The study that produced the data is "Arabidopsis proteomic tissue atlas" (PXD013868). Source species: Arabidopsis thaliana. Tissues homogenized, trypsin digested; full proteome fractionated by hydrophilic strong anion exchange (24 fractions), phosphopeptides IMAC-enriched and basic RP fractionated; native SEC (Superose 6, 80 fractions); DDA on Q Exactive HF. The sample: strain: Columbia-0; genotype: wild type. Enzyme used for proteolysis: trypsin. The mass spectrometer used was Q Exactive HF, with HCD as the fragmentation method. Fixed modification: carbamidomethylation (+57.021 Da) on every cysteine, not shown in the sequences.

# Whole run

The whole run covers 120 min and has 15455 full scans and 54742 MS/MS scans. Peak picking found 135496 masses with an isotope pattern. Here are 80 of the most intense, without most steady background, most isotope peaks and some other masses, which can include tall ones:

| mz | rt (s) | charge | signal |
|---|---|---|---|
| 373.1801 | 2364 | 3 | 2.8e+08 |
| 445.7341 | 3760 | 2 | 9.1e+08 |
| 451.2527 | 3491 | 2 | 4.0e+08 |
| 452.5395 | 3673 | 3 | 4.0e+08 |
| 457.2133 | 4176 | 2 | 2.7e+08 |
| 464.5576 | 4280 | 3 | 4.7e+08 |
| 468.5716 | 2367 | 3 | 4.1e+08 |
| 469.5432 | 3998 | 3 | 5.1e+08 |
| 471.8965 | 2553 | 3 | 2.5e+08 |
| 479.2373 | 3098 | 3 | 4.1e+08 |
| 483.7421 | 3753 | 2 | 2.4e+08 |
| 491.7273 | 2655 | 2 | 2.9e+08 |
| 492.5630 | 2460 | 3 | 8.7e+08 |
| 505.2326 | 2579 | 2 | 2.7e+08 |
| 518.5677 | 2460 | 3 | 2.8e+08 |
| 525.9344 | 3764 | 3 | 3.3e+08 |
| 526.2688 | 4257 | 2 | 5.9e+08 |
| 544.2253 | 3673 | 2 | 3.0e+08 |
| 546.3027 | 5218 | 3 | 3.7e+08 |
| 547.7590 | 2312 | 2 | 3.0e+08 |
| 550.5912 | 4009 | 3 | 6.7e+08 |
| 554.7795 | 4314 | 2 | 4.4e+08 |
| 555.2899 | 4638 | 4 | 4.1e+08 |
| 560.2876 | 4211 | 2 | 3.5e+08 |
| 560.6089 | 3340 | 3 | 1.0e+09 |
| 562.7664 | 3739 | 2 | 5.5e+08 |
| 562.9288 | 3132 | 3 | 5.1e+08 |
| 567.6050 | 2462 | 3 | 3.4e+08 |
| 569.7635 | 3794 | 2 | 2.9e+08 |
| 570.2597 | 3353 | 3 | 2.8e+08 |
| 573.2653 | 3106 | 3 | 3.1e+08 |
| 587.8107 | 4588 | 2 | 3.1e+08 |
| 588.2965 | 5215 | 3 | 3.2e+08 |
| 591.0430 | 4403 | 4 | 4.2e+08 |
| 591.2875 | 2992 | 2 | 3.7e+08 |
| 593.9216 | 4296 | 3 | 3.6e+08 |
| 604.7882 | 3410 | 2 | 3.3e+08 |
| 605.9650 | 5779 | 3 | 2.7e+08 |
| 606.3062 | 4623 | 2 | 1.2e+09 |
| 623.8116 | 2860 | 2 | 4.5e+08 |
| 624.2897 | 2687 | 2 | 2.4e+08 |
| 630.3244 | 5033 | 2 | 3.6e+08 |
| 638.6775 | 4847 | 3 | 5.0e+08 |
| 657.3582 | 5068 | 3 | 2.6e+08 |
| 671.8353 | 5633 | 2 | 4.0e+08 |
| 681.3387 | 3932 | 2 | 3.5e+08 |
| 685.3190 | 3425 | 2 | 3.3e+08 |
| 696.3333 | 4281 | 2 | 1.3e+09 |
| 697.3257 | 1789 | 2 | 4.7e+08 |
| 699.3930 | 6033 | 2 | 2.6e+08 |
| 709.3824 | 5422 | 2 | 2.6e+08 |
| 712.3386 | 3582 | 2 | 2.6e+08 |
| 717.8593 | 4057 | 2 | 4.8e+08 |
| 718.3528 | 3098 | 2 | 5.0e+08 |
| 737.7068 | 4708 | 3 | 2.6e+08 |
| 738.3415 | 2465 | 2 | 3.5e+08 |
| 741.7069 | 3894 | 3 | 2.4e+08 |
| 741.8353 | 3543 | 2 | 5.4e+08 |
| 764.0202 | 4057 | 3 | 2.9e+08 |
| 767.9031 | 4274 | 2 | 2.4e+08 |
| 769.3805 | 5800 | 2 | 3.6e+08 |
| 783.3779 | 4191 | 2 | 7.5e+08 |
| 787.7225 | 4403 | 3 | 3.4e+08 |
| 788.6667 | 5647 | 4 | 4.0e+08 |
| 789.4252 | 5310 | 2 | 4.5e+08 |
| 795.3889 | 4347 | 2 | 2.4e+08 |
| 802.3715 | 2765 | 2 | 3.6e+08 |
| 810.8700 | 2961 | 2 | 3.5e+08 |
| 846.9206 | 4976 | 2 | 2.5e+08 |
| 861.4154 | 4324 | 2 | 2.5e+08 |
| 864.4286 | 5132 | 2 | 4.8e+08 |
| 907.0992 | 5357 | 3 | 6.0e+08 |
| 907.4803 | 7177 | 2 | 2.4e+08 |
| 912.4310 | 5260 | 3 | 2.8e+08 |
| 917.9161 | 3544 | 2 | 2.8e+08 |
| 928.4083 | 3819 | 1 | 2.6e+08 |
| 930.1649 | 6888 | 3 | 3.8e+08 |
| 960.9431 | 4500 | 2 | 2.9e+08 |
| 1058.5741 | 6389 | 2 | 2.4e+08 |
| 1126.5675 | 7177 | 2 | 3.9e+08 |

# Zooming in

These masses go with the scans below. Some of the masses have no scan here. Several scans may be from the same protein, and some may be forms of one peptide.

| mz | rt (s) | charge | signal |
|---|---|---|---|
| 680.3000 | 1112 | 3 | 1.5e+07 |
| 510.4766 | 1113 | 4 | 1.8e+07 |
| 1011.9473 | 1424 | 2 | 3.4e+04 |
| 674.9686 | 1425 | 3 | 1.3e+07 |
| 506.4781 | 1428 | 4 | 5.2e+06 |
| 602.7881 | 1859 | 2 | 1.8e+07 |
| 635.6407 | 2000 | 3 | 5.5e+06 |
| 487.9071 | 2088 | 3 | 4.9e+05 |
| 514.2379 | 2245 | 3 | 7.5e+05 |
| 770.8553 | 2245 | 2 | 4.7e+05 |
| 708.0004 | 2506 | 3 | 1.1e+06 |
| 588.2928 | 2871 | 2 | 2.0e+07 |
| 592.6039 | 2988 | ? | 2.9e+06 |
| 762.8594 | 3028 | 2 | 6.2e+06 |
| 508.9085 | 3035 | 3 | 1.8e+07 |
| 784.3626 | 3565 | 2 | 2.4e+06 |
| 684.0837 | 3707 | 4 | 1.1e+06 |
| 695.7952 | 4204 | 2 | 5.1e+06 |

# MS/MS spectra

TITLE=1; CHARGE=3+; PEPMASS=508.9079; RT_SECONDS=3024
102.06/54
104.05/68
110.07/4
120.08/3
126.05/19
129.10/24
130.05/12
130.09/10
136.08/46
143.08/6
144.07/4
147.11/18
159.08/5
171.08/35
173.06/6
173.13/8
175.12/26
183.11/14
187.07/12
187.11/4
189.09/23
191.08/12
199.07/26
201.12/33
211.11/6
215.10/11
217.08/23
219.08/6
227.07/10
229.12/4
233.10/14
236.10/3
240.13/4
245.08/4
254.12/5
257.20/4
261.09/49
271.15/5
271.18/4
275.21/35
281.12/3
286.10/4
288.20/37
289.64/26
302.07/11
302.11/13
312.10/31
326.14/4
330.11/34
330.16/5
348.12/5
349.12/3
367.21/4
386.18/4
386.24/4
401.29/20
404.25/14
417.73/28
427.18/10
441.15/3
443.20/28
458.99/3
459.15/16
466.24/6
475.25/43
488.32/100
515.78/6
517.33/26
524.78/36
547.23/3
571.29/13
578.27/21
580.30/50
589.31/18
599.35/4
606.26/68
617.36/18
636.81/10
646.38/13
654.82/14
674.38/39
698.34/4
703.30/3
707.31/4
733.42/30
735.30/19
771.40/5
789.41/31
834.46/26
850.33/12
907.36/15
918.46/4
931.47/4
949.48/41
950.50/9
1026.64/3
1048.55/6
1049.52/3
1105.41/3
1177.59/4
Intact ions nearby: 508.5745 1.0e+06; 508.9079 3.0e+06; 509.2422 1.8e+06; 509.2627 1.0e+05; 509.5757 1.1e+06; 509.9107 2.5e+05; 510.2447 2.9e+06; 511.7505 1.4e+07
Fragment ions:
147.11,y1 +K
275.21,y2 +K
404.25,y3 +E
517.33,y4 +L
646.38,y5 +E
733.42,y6 +S
367.21,y6 2+
834.46,y7 +T
417.73,y7 2+
949.48,y8 +D
475.25,y8 2+
1048.55,y9 +V
524.78,y9 2+
1177.59,y10 +E
589.31,y10 2+
654.82,y11 2+ +M
698.34,y12 2+ +S
217.08,b2 +ES
348.12,b3 +M
129.10,y1-H2O
130.09,y1-NH3
257.20,y2-H2O
386.24,y3-H2O
931.47,y8-H2O
466.24,y8-H2O 2+
515.78,y9-H2O 2+
580.30,y10-H2O 2+
199.07,b2-H2O
330.11,b3-H2O
459.15,b4-H2O
102.06,a1
189.09,a2
187.11,int. VD-CO
191.08,int. SM-CO
201.12,int. EV-CO
211.11,int. EV-H2O
215.10,int. VD
219.08,int. SM
229.12,int. EV
233.10,int. ME-CO
261.09,int. ME
104.05,imm M
First choice: ESMEVDTSELEKK, confident

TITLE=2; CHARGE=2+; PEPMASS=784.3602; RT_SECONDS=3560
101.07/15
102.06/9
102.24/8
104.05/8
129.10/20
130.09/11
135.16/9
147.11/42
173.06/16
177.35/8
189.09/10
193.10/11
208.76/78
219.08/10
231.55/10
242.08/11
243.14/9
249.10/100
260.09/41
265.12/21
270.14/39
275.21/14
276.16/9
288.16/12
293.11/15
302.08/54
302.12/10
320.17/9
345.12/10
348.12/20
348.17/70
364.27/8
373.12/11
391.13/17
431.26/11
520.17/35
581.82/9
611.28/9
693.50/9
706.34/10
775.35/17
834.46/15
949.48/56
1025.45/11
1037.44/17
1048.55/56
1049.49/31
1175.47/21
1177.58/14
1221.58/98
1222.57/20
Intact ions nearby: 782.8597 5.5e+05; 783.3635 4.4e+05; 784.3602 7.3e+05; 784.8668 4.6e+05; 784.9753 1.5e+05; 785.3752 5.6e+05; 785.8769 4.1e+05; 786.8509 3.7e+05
Compared with scan 1, this peptide measures about 43.00 Da heavier. Shared peaks include scan 1's y1, y2, y7, y8 and y9. Shifted by that mass: that scan's b2 to 260.09, b3 to 391.13.
Fragment ions:
147.11,y1 +K
275.21,y2 +K
834.46,y7
949.48,y8 +D
1048.55,y9 +V
173.06,b1 +[Carbamyl]-E
260.09,b2 +S
391.13,b3 +M
520.17,b4 +E
129.10,y1-H2O
130.09,y1-NH3
242.08,b2-H2O
373.12,b3-H2O
775.35,precursor-H2O 2+
348.12,int. SME
102.06,imm E
104.05,imm M
First choice: [Carbamyl]-ESMEVDTSELEKK, probable

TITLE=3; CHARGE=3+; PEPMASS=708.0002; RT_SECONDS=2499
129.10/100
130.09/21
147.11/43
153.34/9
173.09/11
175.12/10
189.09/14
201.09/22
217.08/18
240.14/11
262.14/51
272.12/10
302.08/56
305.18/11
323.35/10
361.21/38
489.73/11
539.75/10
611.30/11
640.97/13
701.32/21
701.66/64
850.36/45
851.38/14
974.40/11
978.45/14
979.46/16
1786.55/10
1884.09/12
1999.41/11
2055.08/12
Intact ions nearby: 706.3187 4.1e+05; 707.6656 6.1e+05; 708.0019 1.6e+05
Fragment ions:
147.11,y1 +K
262.14,y2 +D
361.21,y3 +V
850.36,y7
978.45,y8 +K
489.73,y8 2+
201.09,b2 +EA
272.12,b3 +A
129.10,y1-H2O
130.09,y1-NH3
173.09,a2
701.32,precursor-H2O 3+
701.66,precursor-NH3 3+
First choice: EAAEKNEEAAVKENMDVDK with an M+2 precursor, probable

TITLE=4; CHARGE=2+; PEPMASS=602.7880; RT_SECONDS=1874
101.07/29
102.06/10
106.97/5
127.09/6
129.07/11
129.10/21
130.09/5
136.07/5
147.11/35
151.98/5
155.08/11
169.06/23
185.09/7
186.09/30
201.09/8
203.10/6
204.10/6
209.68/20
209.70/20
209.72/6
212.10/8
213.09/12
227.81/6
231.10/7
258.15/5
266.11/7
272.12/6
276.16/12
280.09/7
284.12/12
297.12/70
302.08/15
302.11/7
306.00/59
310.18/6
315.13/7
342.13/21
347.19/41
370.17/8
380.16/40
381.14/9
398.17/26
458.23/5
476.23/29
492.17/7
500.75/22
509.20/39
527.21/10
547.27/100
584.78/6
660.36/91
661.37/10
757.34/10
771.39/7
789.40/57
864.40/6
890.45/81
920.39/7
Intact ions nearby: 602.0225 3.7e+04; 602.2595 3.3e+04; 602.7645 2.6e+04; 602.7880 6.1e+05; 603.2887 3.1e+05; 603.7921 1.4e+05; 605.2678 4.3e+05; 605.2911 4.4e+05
Fragment ions:
147.11,y1 +K
276.16,y2 +E
347.19,y3 +A
476.23,y4 +E
547.27,y5 +A
660.36,y6 +I
789.40,y7 +E
890.45,y8 +T
315.13,b3 +EGQ
129.10,y1-H2O
130.09,y1-NH3
258.15,y2-H2O
458.23,y4-H2O
771.39,y7-H2O
500.75,y9-H2O 2+
169.06,b2-H2O
297.12,b3-H2O
398.17,b4-H2O
527.21,b5-H2O
102.06,a1
186.09,int. GQ
201.09,int. AE
203.10,int. TE-CO
213.09,int. TE-H2O
231.10,int. TE
272.12,int. AEA
101.07,imm Q
First choice: EGQTEIAEAEK, confident

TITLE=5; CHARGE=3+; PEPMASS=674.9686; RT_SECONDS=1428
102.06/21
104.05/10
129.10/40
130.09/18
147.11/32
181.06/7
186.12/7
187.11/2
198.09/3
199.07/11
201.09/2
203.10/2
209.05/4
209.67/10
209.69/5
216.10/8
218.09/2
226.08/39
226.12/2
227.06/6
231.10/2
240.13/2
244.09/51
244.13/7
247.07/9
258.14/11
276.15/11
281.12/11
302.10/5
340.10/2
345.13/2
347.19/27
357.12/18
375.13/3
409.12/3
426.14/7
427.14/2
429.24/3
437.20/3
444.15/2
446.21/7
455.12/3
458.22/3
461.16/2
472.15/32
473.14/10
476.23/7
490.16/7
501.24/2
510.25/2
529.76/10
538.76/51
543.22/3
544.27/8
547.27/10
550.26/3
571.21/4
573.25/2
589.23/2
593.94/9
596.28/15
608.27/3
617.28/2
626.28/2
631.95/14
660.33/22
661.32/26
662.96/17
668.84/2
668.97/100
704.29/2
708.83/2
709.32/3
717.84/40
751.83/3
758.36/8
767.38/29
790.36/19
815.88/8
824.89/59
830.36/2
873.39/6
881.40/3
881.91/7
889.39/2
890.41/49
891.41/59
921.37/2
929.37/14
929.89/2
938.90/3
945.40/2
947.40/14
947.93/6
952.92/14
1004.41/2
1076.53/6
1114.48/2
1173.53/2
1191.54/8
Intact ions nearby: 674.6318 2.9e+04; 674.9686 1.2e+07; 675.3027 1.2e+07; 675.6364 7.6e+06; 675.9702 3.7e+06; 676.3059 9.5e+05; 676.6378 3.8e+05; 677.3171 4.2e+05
Fragment ions:
147.11,y1 +K
276.15,y2 +E
347.19,y3 +A
476.23,y4 +E
547.27,y5 +A
661.32,y6 +N
790.36,y7 +E
891.41,y8 +T
446.21,y8 2+
510.25,y9 2+ +K
1076.53,y10 +G
538.76,y10 2+
1191.54,y11 +D
596.28,y11 2+
660.33,y12 2+ +K
717.84,y13 2+ +D
767.38,y14 2+ +V
824.89,y15 2+ +D
550.26,y15 3+
890.41,y16 2+ +M
593.94,y16 3+
631.95,y17 3+ +N
244.09,b2 +EN
375.13,b3 +M
490.16,b4 +D
589.23,b5 +V
1004.41,b9
617.28,b11 2+ +KT
938.90,b17 2+
129.10,y1-H2O
130.09,y1-NH3
258.14,y2-H2O
458.22,y4-H2O
873.39,y8-H2O
437.20,y8-H2O 2+
529.76,y10-H2O 2+
1173.53,y11-H2O
708.83,y13-H2O 2+
709.32,y13-NH3 2+
758.36,y14-H2O 2+
815.88,y15-H2O 2+
881.40,y16-H2O 2+
881.91,y16-NH3 2+
226.08,b2-H2O
227.06,b2-NH3
357.12,b3-H2O
472.15,b4-H2O
473.14,b4-NH3
571.21,b5-H2O
929.37,b8-H2O
1114.48,b10-H2O
608.27,b11-H2O 2+
929.89,b17-H2O 2+
102.06,a1
216.10,a2
668.97,precursor-H2O 3+
186.12,int. GK
201.09,int. AE
203.10,int. TE-CO
231.10,int. TE
244.13,int. DK
247.07,int. MD
429.24,int. KDGK
104.05,imm M
First choice: ENMDVDKDGKTENAEAEK, confident

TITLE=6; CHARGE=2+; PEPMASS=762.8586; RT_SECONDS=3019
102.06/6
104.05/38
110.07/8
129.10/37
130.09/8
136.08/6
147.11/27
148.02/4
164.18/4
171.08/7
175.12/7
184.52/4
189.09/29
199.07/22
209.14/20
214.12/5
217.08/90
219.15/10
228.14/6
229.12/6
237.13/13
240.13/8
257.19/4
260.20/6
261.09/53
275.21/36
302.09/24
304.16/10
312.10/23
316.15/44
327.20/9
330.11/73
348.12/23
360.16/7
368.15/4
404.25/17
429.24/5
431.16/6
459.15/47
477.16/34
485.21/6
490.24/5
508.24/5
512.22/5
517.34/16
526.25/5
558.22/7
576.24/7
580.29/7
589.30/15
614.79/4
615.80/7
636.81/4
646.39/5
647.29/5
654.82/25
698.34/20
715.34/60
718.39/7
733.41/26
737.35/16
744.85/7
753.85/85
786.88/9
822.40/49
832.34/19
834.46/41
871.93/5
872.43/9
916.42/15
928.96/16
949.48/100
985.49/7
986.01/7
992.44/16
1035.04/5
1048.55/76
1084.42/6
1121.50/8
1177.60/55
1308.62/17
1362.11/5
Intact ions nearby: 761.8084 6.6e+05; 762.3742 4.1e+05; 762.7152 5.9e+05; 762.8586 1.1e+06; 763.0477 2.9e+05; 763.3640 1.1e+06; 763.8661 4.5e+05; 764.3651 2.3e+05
The same neutral mass as scan 1, in a different charge state and at about the same time. Shared peaks include scan 1's y6, y7, y8, y9, y10, y10 2+, y11 2+ and y12 2+.
Fragment ions:
147.11,y1 +K
275.21,y2 +K
404.25,y3 +E
517.34,y4 +L
646.39,y5 +E
733.41,y6 +S
834.46,y7 +T
949.48,y8 +D
1048.55,y9 +V
1177.60,y10 +E
589.30,y10 2+
1308.62,y11 +M
654.82,y11 2+
698.34,y12 2+ +S
217.08,b2 +ES
348.12,b3 +M
477.16,b4 +E
576.24,b5 +V
129.10,y1-H2O
130.09,y1-NH3
257.19,y2-H2O
580.29,y10-H2O 2+
199.07,b2-H2O
330.11,b3-H2O
459.15,b4-H2O
558.22,b5-H2O
102.06,a1
189.09,a2
753.85,precursor-H2O 2+
229.12,int. EV
261.09,int. ME
316.15,int. VDT
360.16,int. MEV
104.05,imm M
First choice: ESMEVDTSELEKK, confident

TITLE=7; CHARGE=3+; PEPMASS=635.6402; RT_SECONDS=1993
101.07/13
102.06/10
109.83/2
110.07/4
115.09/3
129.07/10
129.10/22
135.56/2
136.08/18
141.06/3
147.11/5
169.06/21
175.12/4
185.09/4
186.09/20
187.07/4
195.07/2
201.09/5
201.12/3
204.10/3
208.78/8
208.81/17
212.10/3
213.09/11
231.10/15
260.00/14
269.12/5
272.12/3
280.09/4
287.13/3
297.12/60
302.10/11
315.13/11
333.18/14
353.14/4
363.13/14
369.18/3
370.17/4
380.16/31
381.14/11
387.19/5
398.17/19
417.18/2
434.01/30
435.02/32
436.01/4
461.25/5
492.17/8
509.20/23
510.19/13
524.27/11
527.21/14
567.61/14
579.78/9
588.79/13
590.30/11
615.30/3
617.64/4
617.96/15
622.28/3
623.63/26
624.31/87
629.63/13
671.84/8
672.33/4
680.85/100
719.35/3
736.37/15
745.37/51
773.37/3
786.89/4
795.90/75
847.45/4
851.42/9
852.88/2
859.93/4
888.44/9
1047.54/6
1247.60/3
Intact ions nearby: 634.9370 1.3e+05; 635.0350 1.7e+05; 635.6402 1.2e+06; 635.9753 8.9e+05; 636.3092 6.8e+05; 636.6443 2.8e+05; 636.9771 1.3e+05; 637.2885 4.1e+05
Compared with scan 4, the neutral mass is about 700.34 Da heavier. Recurring here: that scan's b3 and y1. Shifted by that mass: that scan's y3 to 1047.54 (y9 here), y5 to 1247.60 (y11 here).
Fragment ions:
147.11,y1 +K
333.18,y3 +GE
719.35,y6 +EKE
847.45,y7 +K
1047.54,y9 +AE
524.27,y9 2+
588.79,y10 2+ +E
1247.60,y11 +A
624.31,y11 2+
680.85,y12 2+ +I
745.37,y13 2+ +E
795.90,y14 2+ +T
859.93,y15 2+ +Q
888.44,y16 2+ +G
187.07,b2 +EG
315.13,b3 +Q
786.89,b14 2+
129.10,y1-H2O
579.78,y10-H2O 2+
615.30,y11-H2O 2+
671.84,y12-H2O 2+
672.33,y12-NH3 2+
736.37,y13-H2O 2+
851.42,y15-NH3 2+
169.06,b2-H2O
297.12,b3-H2O
398.17,b4-H2O
527.21,b5-H2O
102.06,a1
287.13,a3
629.63,precursor-H2O 3+
186.09,int. GQ
201.09,int. AE
213.09,int. TE-H2O
231.10,int. TE
272.12,int. AEA
387.19,int. EKE
101.07,imm Q
First choice: EGQTEIAEAEKEKEGEK, confident

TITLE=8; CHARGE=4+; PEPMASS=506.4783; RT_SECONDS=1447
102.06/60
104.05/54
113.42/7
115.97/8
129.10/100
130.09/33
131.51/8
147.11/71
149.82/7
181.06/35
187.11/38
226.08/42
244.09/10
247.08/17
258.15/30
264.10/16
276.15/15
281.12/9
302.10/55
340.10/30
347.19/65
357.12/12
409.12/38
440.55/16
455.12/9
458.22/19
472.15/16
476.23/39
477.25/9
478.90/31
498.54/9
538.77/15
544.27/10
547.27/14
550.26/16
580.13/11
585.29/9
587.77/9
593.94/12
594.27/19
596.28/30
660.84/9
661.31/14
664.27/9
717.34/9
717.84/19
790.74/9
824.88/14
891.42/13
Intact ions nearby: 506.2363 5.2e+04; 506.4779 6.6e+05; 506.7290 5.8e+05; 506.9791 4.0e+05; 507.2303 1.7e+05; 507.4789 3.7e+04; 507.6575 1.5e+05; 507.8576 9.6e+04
The same neutral mass as scan 5, at another charge and at about the same time. The peaks in common include scan 5's y6, y8, y10 2+, y11 2+, y13 2+, y15 2+, y15 3+ and y16 3+.
Fragment ions:
147.11,y1 +K
276.15,y2 +E
347.19,y3 +A
476.23,y4 +E
547.27,y5 +A
661.31,y6 +N
891.42,y8 +TE
538.77,y10 2+ +GK
596.28,y11 2+ +D
440.55,y12 3+ +K
717.84,y13 2+ +D
478.90,y13 3+
824.88,y15 2+ +DV
550.26,y15 3+
593.94,y16 3+ +M
244.09,b2 +EN
129.10,y1-H2O
130.09,y1-NH3
258.15,y2-H2O
458.22,y4-H2O
587.77,y11-NH3 2+
226.08,b2-H2O
357.12,b3-H2O
472.15,b4-H2O
102.06,a1
247.08,int. MD
104.05,imm M
594.27,y16 3+ 13C
First choice: ENMDVDKDGKTENAEAEK, confident

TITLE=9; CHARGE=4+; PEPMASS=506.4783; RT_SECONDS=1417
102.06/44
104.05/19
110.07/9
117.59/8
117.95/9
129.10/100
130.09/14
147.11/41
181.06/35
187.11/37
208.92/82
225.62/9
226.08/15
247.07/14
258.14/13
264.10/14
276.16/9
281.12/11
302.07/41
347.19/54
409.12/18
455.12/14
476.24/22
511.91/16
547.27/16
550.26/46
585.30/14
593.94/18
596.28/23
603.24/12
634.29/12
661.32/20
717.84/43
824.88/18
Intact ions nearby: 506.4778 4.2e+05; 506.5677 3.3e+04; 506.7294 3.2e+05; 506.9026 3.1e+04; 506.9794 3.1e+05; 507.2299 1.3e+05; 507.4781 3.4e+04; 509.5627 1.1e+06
Same precursor as scan 8. Shared peaks include scan 8's y4, y5, y6, y11 2+, y13 2+, y15 2+, y15 3+ and y16 3+.
Fragment ions:
147.11,y1 +K
276.16,y2 +E
347.19,y3 +A
476.24,y4 +E
547.27,y5 +A
661.32,y6 +N
596.28,y11 2+
717.84,y13 2+ +DK
511.91,y14 3+ +V
824.88,y15 2+ +D
550.26,y15 3+
593.94,y16 3+ +M
129.10,y1-H2O
130.09,y1-NH3
258.14,y2-H2O
226.08,b2-H2O
102.06,a1
247.07,int. MD
104.05,imm M
First choice: ENMDVDKDGKTENAEAEK, confident

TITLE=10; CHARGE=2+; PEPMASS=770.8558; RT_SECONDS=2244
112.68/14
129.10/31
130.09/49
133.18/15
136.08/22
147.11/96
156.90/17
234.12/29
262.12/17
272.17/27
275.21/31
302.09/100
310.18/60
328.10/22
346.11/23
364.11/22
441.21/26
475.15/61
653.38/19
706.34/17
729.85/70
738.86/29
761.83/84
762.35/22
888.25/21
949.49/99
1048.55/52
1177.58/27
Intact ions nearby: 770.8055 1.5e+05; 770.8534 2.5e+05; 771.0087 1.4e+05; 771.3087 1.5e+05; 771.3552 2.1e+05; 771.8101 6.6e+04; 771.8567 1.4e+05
Against scan 6, this peptide measures about 15.99 Da heavier. Recurring here: scan 6's y1, y2, y8, y9 and y10. Shifted by that mass, divided by the ion's charge: that scan's b3 to 364.11, y12 2+ to 706.34.
Fragment ions:
147.11,y1 +K
275.21,y2 +K
949.49,y8
1048.55,y9 +V
1177.58,y10 +E
706.34,y12 2+ +SM[Oxidation]
364.11,b3 +ESM[Oxidation]
129.10,y1-H2O
130.09,y1-NH3
346.11,b3-H2O
475.15,b4-H2O
738.86,precursor-CH4SO 2+
762.35,precursor-NH3 2+
First choice: ESM[Oxidation]EVDTSELEKK, confident

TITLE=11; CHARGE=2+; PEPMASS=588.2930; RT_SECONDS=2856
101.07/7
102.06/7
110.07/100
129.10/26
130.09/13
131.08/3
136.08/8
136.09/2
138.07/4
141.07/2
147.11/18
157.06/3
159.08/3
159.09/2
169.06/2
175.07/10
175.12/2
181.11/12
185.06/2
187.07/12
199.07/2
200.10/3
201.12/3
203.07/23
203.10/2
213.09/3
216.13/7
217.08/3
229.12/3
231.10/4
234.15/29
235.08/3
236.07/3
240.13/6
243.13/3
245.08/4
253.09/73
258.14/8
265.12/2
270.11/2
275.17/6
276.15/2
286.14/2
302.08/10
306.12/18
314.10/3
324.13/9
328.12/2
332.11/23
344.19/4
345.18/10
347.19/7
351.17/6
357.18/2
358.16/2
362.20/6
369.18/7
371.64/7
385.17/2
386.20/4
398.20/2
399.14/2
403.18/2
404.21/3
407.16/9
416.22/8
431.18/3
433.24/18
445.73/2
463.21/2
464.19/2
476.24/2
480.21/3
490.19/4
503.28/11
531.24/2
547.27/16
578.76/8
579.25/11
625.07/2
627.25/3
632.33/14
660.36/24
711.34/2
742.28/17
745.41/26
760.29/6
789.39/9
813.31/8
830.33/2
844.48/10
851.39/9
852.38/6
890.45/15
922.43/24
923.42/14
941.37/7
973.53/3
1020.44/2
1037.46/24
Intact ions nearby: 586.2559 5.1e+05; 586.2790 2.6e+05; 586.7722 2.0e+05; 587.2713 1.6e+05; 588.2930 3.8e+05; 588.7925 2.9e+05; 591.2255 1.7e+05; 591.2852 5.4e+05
Fragment ions:
147.11,y1 +K
276.15,y2 +E
347.19,y3 +A
476.24,y4 +E
547.27,y5 +A
660.36,y6 +I
789.39,y7 +E
890.45,y8 +T
445.73,y8 2+
187.07,b2 +EG
286.14,b3 +V
129.10,y1-H2O
130.09,y1-NH3
386.20,y7-H2O 2+
169.06,b2-H2O
369.18,b4-H2O
102.06,a1
159.08,a2
258.14,a3
First choice: EGVTEIAEAEK, confident

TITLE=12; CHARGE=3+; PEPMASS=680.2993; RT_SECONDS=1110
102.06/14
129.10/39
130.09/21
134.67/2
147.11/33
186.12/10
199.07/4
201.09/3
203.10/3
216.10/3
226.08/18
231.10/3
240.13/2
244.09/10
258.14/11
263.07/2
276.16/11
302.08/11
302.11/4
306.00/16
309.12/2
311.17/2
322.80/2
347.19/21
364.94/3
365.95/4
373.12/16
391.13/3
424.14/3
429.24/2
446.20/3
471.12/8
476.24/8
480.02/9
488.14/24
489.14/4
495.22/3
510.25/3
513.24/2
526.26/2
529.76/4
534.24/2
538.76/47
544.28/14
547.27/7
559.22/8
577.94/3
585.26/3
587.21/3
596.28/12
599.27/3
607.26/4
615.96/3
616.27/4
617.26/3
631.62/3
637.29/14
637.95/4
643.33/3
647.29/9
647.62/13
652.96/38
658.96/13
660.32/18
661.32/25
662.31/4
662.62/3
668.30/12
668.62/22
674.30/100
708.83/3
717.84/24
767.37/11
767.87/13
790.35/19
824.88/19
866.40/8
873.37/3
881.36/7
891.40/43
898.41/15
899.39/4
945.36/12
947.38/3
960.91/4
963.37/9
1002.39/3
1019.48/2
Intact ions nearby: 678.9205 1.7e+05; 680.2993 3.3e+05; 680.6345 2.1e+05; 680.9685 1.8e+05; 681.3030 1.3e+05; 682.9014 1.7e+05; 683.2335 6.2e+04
Compared with scan 8, this peptide measures about 15.99 Da heavier. Shared peaks include that scan's y4, y5, y6, y8, y10 2+, y11 2+, y13 2+ and y15 2+. Shifted by that mass, divided by the ion's charge: that scan's y16 3+ to 599.27.
Fragment ions:
147.11,y1 +K
276.16,y2 +E
347.19,y3 +A
476.24,y4 +E
547.27,y5 +A
661.32,y6 +N
790.35,y7 +E
891.40,y8 +T
446.20,y8 2+
510.25,y9 2+ +K
538.76,y10 2+ +G
596.28,y11 2+ +D
660.32,y12 2+ +K
717.84,y13 2+ +D
767.37,y14 2+ +V
824.88,y15 2+ +D
898.41,y16 2+ +M[Oxidation]
599.27,y16 3+
637.29,y17 3+ +N
244.09,b2 +EN
391.13,b3 +M[Oxidation]
963.37,b8
129.10,y1-H2O
130.09,y1-NH3
258.14,y2-H2O
529.76,y10-H2O 2+
708.83,y13-H2O 2+
866.40,y16-CH4SO 2+
226.08,b2-H2O
373.12,b3-H2O
488.14,b4-H2O
587.21,b5-H2O
945.36,b8-H2O
1002.39,b9-H2O
616.27,b11-H2O 2+
873.37,b16-H2O 2+
102.06,a1
216.10,a2
658.96,precursor-CH4SO 3+
674.30,precursor-H2O 3+
186.12,int. GK
201.09,int. AE
203.10,int. TE-CO
231.10,int. TE
429.24,int. KDGK
767.87,y14 2+ 13C
First choice: ENM[Oxidation]DVDKDGKTENAEAEK, confident

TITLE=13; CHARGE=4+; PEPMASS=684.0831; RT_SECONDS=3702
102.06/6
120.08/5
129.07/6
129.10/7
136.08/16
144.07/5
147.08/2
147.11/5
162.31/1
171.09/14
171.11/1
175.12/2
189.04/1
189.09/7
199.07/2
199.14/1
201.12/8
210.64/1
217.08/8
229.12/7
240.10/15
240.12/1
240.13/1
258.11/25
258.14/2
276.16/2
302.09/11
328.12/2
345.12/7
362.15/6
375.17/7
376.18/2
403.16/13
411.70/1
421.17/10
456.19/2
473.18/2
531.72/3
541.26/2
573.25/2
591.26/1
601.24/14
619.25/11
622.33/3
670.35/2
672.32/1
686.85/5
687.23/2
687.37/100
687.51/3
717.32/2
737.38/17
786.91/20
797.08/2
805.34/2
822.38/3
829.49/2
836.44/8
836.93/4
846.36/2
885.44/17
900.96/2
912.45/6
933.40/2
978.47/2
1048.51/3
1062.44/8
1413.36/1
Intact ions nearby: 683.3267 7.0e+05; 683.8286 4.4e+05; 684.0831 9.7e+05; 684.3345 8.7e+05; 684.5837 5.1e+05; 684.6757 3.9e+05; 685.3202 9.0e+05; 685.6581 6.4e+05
Fragment ions:
147.11,y1 +K
276.16,y2 +E
829.49,y7
622.33,y11 2+
686.85,y12 2+ +E
737.38,y13 2+ +T
786.91,y14 2+ +V
836.44,y15 2+ +V
900.96,y16 2+ +E
217.08,b2 +DT
805.34,b7
933.40,b8 +Q
1062.44,b9 +E
531.72,b9 2+
129.10,y1-H2O
199.07,b2-H2O
328.12,b3-H2O
672.32,b12-H2O 2+
189.09,a2
102.06,imm E
First choice: DTEMKEAQEVVTEADVEKKPAEEK, probable

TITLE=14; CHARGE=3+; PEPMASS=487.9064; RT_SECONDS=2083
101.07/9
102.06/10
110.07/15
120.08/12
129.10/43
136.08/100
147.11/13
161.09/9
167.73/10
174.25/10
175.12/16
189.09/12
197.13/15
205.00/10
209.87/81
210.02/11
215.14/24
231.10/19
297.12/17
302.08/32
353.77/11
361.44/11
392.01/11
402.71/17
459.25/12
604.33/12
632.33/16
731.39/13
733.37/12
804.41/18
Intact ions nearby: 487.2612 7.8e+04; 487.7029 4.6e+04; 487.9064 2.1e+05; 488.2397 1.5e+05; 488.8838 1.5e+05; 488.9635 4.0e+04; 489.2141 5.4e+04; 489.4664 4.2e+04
Compared with scan 4, the neutral mass is about 257.14 Da heavier. Recurring here: that scan's y1. Moved by the same mass: scan 4's y3 to 604.33 (y5 here), y4 to 733.37 (y6 here), y5 to 804.41 (y7 here).
Fragment ions:
147.11,y1 +K
604.33,y5
733.37,y6 +E
804.41,y7 +A
402.71,y7 2+
459.25,y8 2+ +I
129.10,y1-H2O
297.12,b3-H2O
102.06,a1
101.07,imm Q
First choice: EGQTEIAEAEKEK, probable

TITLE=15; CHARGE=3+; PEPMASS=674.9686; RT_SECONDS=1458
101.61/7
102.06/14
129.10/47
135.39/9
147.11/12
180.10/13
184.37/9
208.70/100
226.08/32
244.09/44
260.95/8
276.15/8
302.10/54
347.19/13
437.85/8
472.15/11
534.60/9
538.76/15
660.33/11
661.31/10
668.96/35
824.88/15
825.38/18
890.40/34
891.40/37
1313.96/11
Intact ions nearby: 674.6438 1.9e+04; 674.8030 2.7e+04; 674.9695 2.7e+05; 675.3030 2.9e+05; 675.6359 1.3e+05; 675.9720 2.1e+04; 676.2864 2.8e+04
Same precursor as scan 5. Shared peaks include that scan's y2, y3, y6, y8, y10 2+, y12 2+, y15 2+ and y16 2+.
Fragment ions:
147.11,y1 +K
276.15,y2 +E
347.19,y3 +A
661.31,y6 +NAE
891.40,y8 +TE
538.76,y10 2+ +GK
660.33,y12 2+ +KD
824.88,y15 2+ +DVD
890.40,y16 2+ +M
244.09,b2 +EN
129.10,y1-H2O
226.08,b2-H2O
472.15,b4-H2O
102.06,a1
668.96,precursor-H2O 3+
825.38,y15 2+ 13C
First choice: ENMDVDKDGKTENAEAEK, confident

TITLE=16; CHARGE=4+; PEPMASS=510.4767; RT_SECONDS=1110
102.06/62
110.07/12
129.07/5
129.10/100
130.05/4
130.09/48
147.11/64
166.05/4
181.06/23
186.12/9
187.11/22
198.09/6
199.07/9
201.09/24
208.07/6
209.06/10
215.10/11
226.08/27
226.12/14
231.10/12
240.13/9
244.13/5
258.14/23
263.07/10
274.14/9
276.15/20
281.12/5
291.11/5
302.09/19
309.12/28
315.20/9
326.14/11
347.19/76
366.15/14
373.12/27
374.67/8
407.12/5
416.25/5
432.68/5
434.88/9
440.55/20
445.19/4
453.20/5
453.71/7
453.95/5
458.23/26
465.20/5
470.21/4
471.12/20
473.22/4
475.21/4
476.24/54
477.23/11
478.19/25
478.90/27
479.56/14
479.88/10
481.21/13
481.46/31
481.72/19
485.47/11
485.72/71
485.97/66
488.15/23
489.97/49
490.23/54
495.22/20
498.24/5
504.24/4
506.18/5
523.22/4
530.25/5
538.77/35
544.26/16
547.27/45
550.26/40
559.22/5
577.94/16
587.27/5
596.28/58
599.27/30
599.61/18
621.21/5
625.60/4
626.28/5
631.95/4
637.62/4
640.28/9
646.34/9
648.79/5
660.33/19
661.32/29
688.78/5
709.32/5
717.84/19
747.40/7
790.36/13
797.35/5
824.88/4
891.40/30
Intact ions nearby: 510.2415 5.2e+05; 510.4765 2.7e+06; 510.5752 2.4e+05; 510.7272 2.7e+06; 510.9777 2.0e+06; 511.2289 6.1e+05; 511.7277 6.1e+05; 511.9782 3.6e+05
The same neutral mass as scan 12, at another charge and at about the same time. Recurring here: that scan's y7, y8, y10 2+, y11 2+, y12 2+, y13 2+, y15 2+ and y16 3+.
Fragment ions:
147.11,y1 +K
276.15,y2 +E
347.19,y3 +A
476.24,y4 +E
547.27,y5 +A
274.14,y5 2+
661.32,y6 +N
790.36,y7 +E
891.40,y8 +T
538.77,y10 2+ +GK
596.28,y11 2+ +D
660.33,y12 2+ +K
440.55,y12 3+
717.84,y13 2+ +D
478.90,y13 3+
824.88,y15 2+ +DV
550.26,y15 3+
599.27,y16 3+ +M[Oxidation]
129.10,y1-H2O
130.09,y1-NH3
258.14,y2-H2O
458.23,y4-H2O
587.27,y11-H2O 2+
709.32,y13-NH3 2+
226.08,b2-H2O
373.12,b3-H2O
488.15,b4-H2O
102.06,a1
186.12,int. GK
187.11,int. DV-CO
201.09,int. AE
215.10,int. DV
231.10,int. TE
244.13,int. DK
263.07,int. M[Oxidation]D
First choice: ENM[Oxidation]DVDKDGKTENAEAEK, confident

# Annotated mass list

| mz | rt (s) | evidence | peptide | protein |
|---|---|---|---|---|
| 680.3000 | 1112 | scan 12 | ENM[Oxidation]DVDKDGKTENAEAEK | MBD10 |
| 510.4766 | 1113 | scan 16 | ENM[Oxidation]DVDKDGKTENAEAEK | MBD10 |
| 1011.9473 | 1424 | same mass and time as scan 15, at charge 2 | ENMDVDKDGKTENAEAEK | MBD10 |
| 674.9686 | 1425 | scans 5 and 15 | ENMDVDKDGKTENAEAEK | MBD10 |
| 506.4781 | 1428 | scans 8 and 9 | ENMDVDKDGKTENAEAEK | MBD10 |
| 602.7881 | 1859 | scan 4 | EGQTEIAEAEK | MBD10 |
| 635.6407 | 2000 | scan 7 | EGQTEIAEAEKEKEGEK | MBD10 |
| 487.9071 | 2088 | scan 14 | EGQTEIAEAEKEK | MBD10 |
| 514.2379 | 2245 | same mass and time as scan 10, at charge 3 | ESM[Oxidation]EVDTSELEKK | MBD10 |
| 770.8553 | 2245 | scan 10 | ESM[Oxidation]EVDTSELEKK | MBD10 |
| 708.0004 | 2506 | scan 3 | EAAEKNEEAAVKENMDVDK with an M+2 precursor | MBD10 |
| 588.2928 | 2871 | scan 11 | EGVTEIAEAEK | MBD10 |
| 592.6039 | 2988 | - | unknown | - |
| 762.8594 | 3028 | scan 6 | ESMEVDTSELEKK | MBD10 |
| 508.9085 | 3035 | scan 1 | ESMEVDTSELEKK | MBD10 |
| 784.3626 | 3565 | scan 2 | [Carbamyl]-ESMEVDTSELEKK | MBD10 |
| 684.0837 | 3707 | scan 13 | DTEMKEAQEVVTEADVEKKPAEEK | MBD10 |
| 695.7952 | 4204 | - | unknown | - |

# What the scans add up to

- Scans 1, 2, 3, 4, 5, 6, 7, 8, 9, 10, 11, 12, 13, 14, 15 and 16: 8 peptides of Methyl-CpG-binding domain-containing protein 10 (MBD10, Q9XI36). These scans cover residues 112-141, 146-156, 181-197, 213-225 and 243-266 of its 384 residues.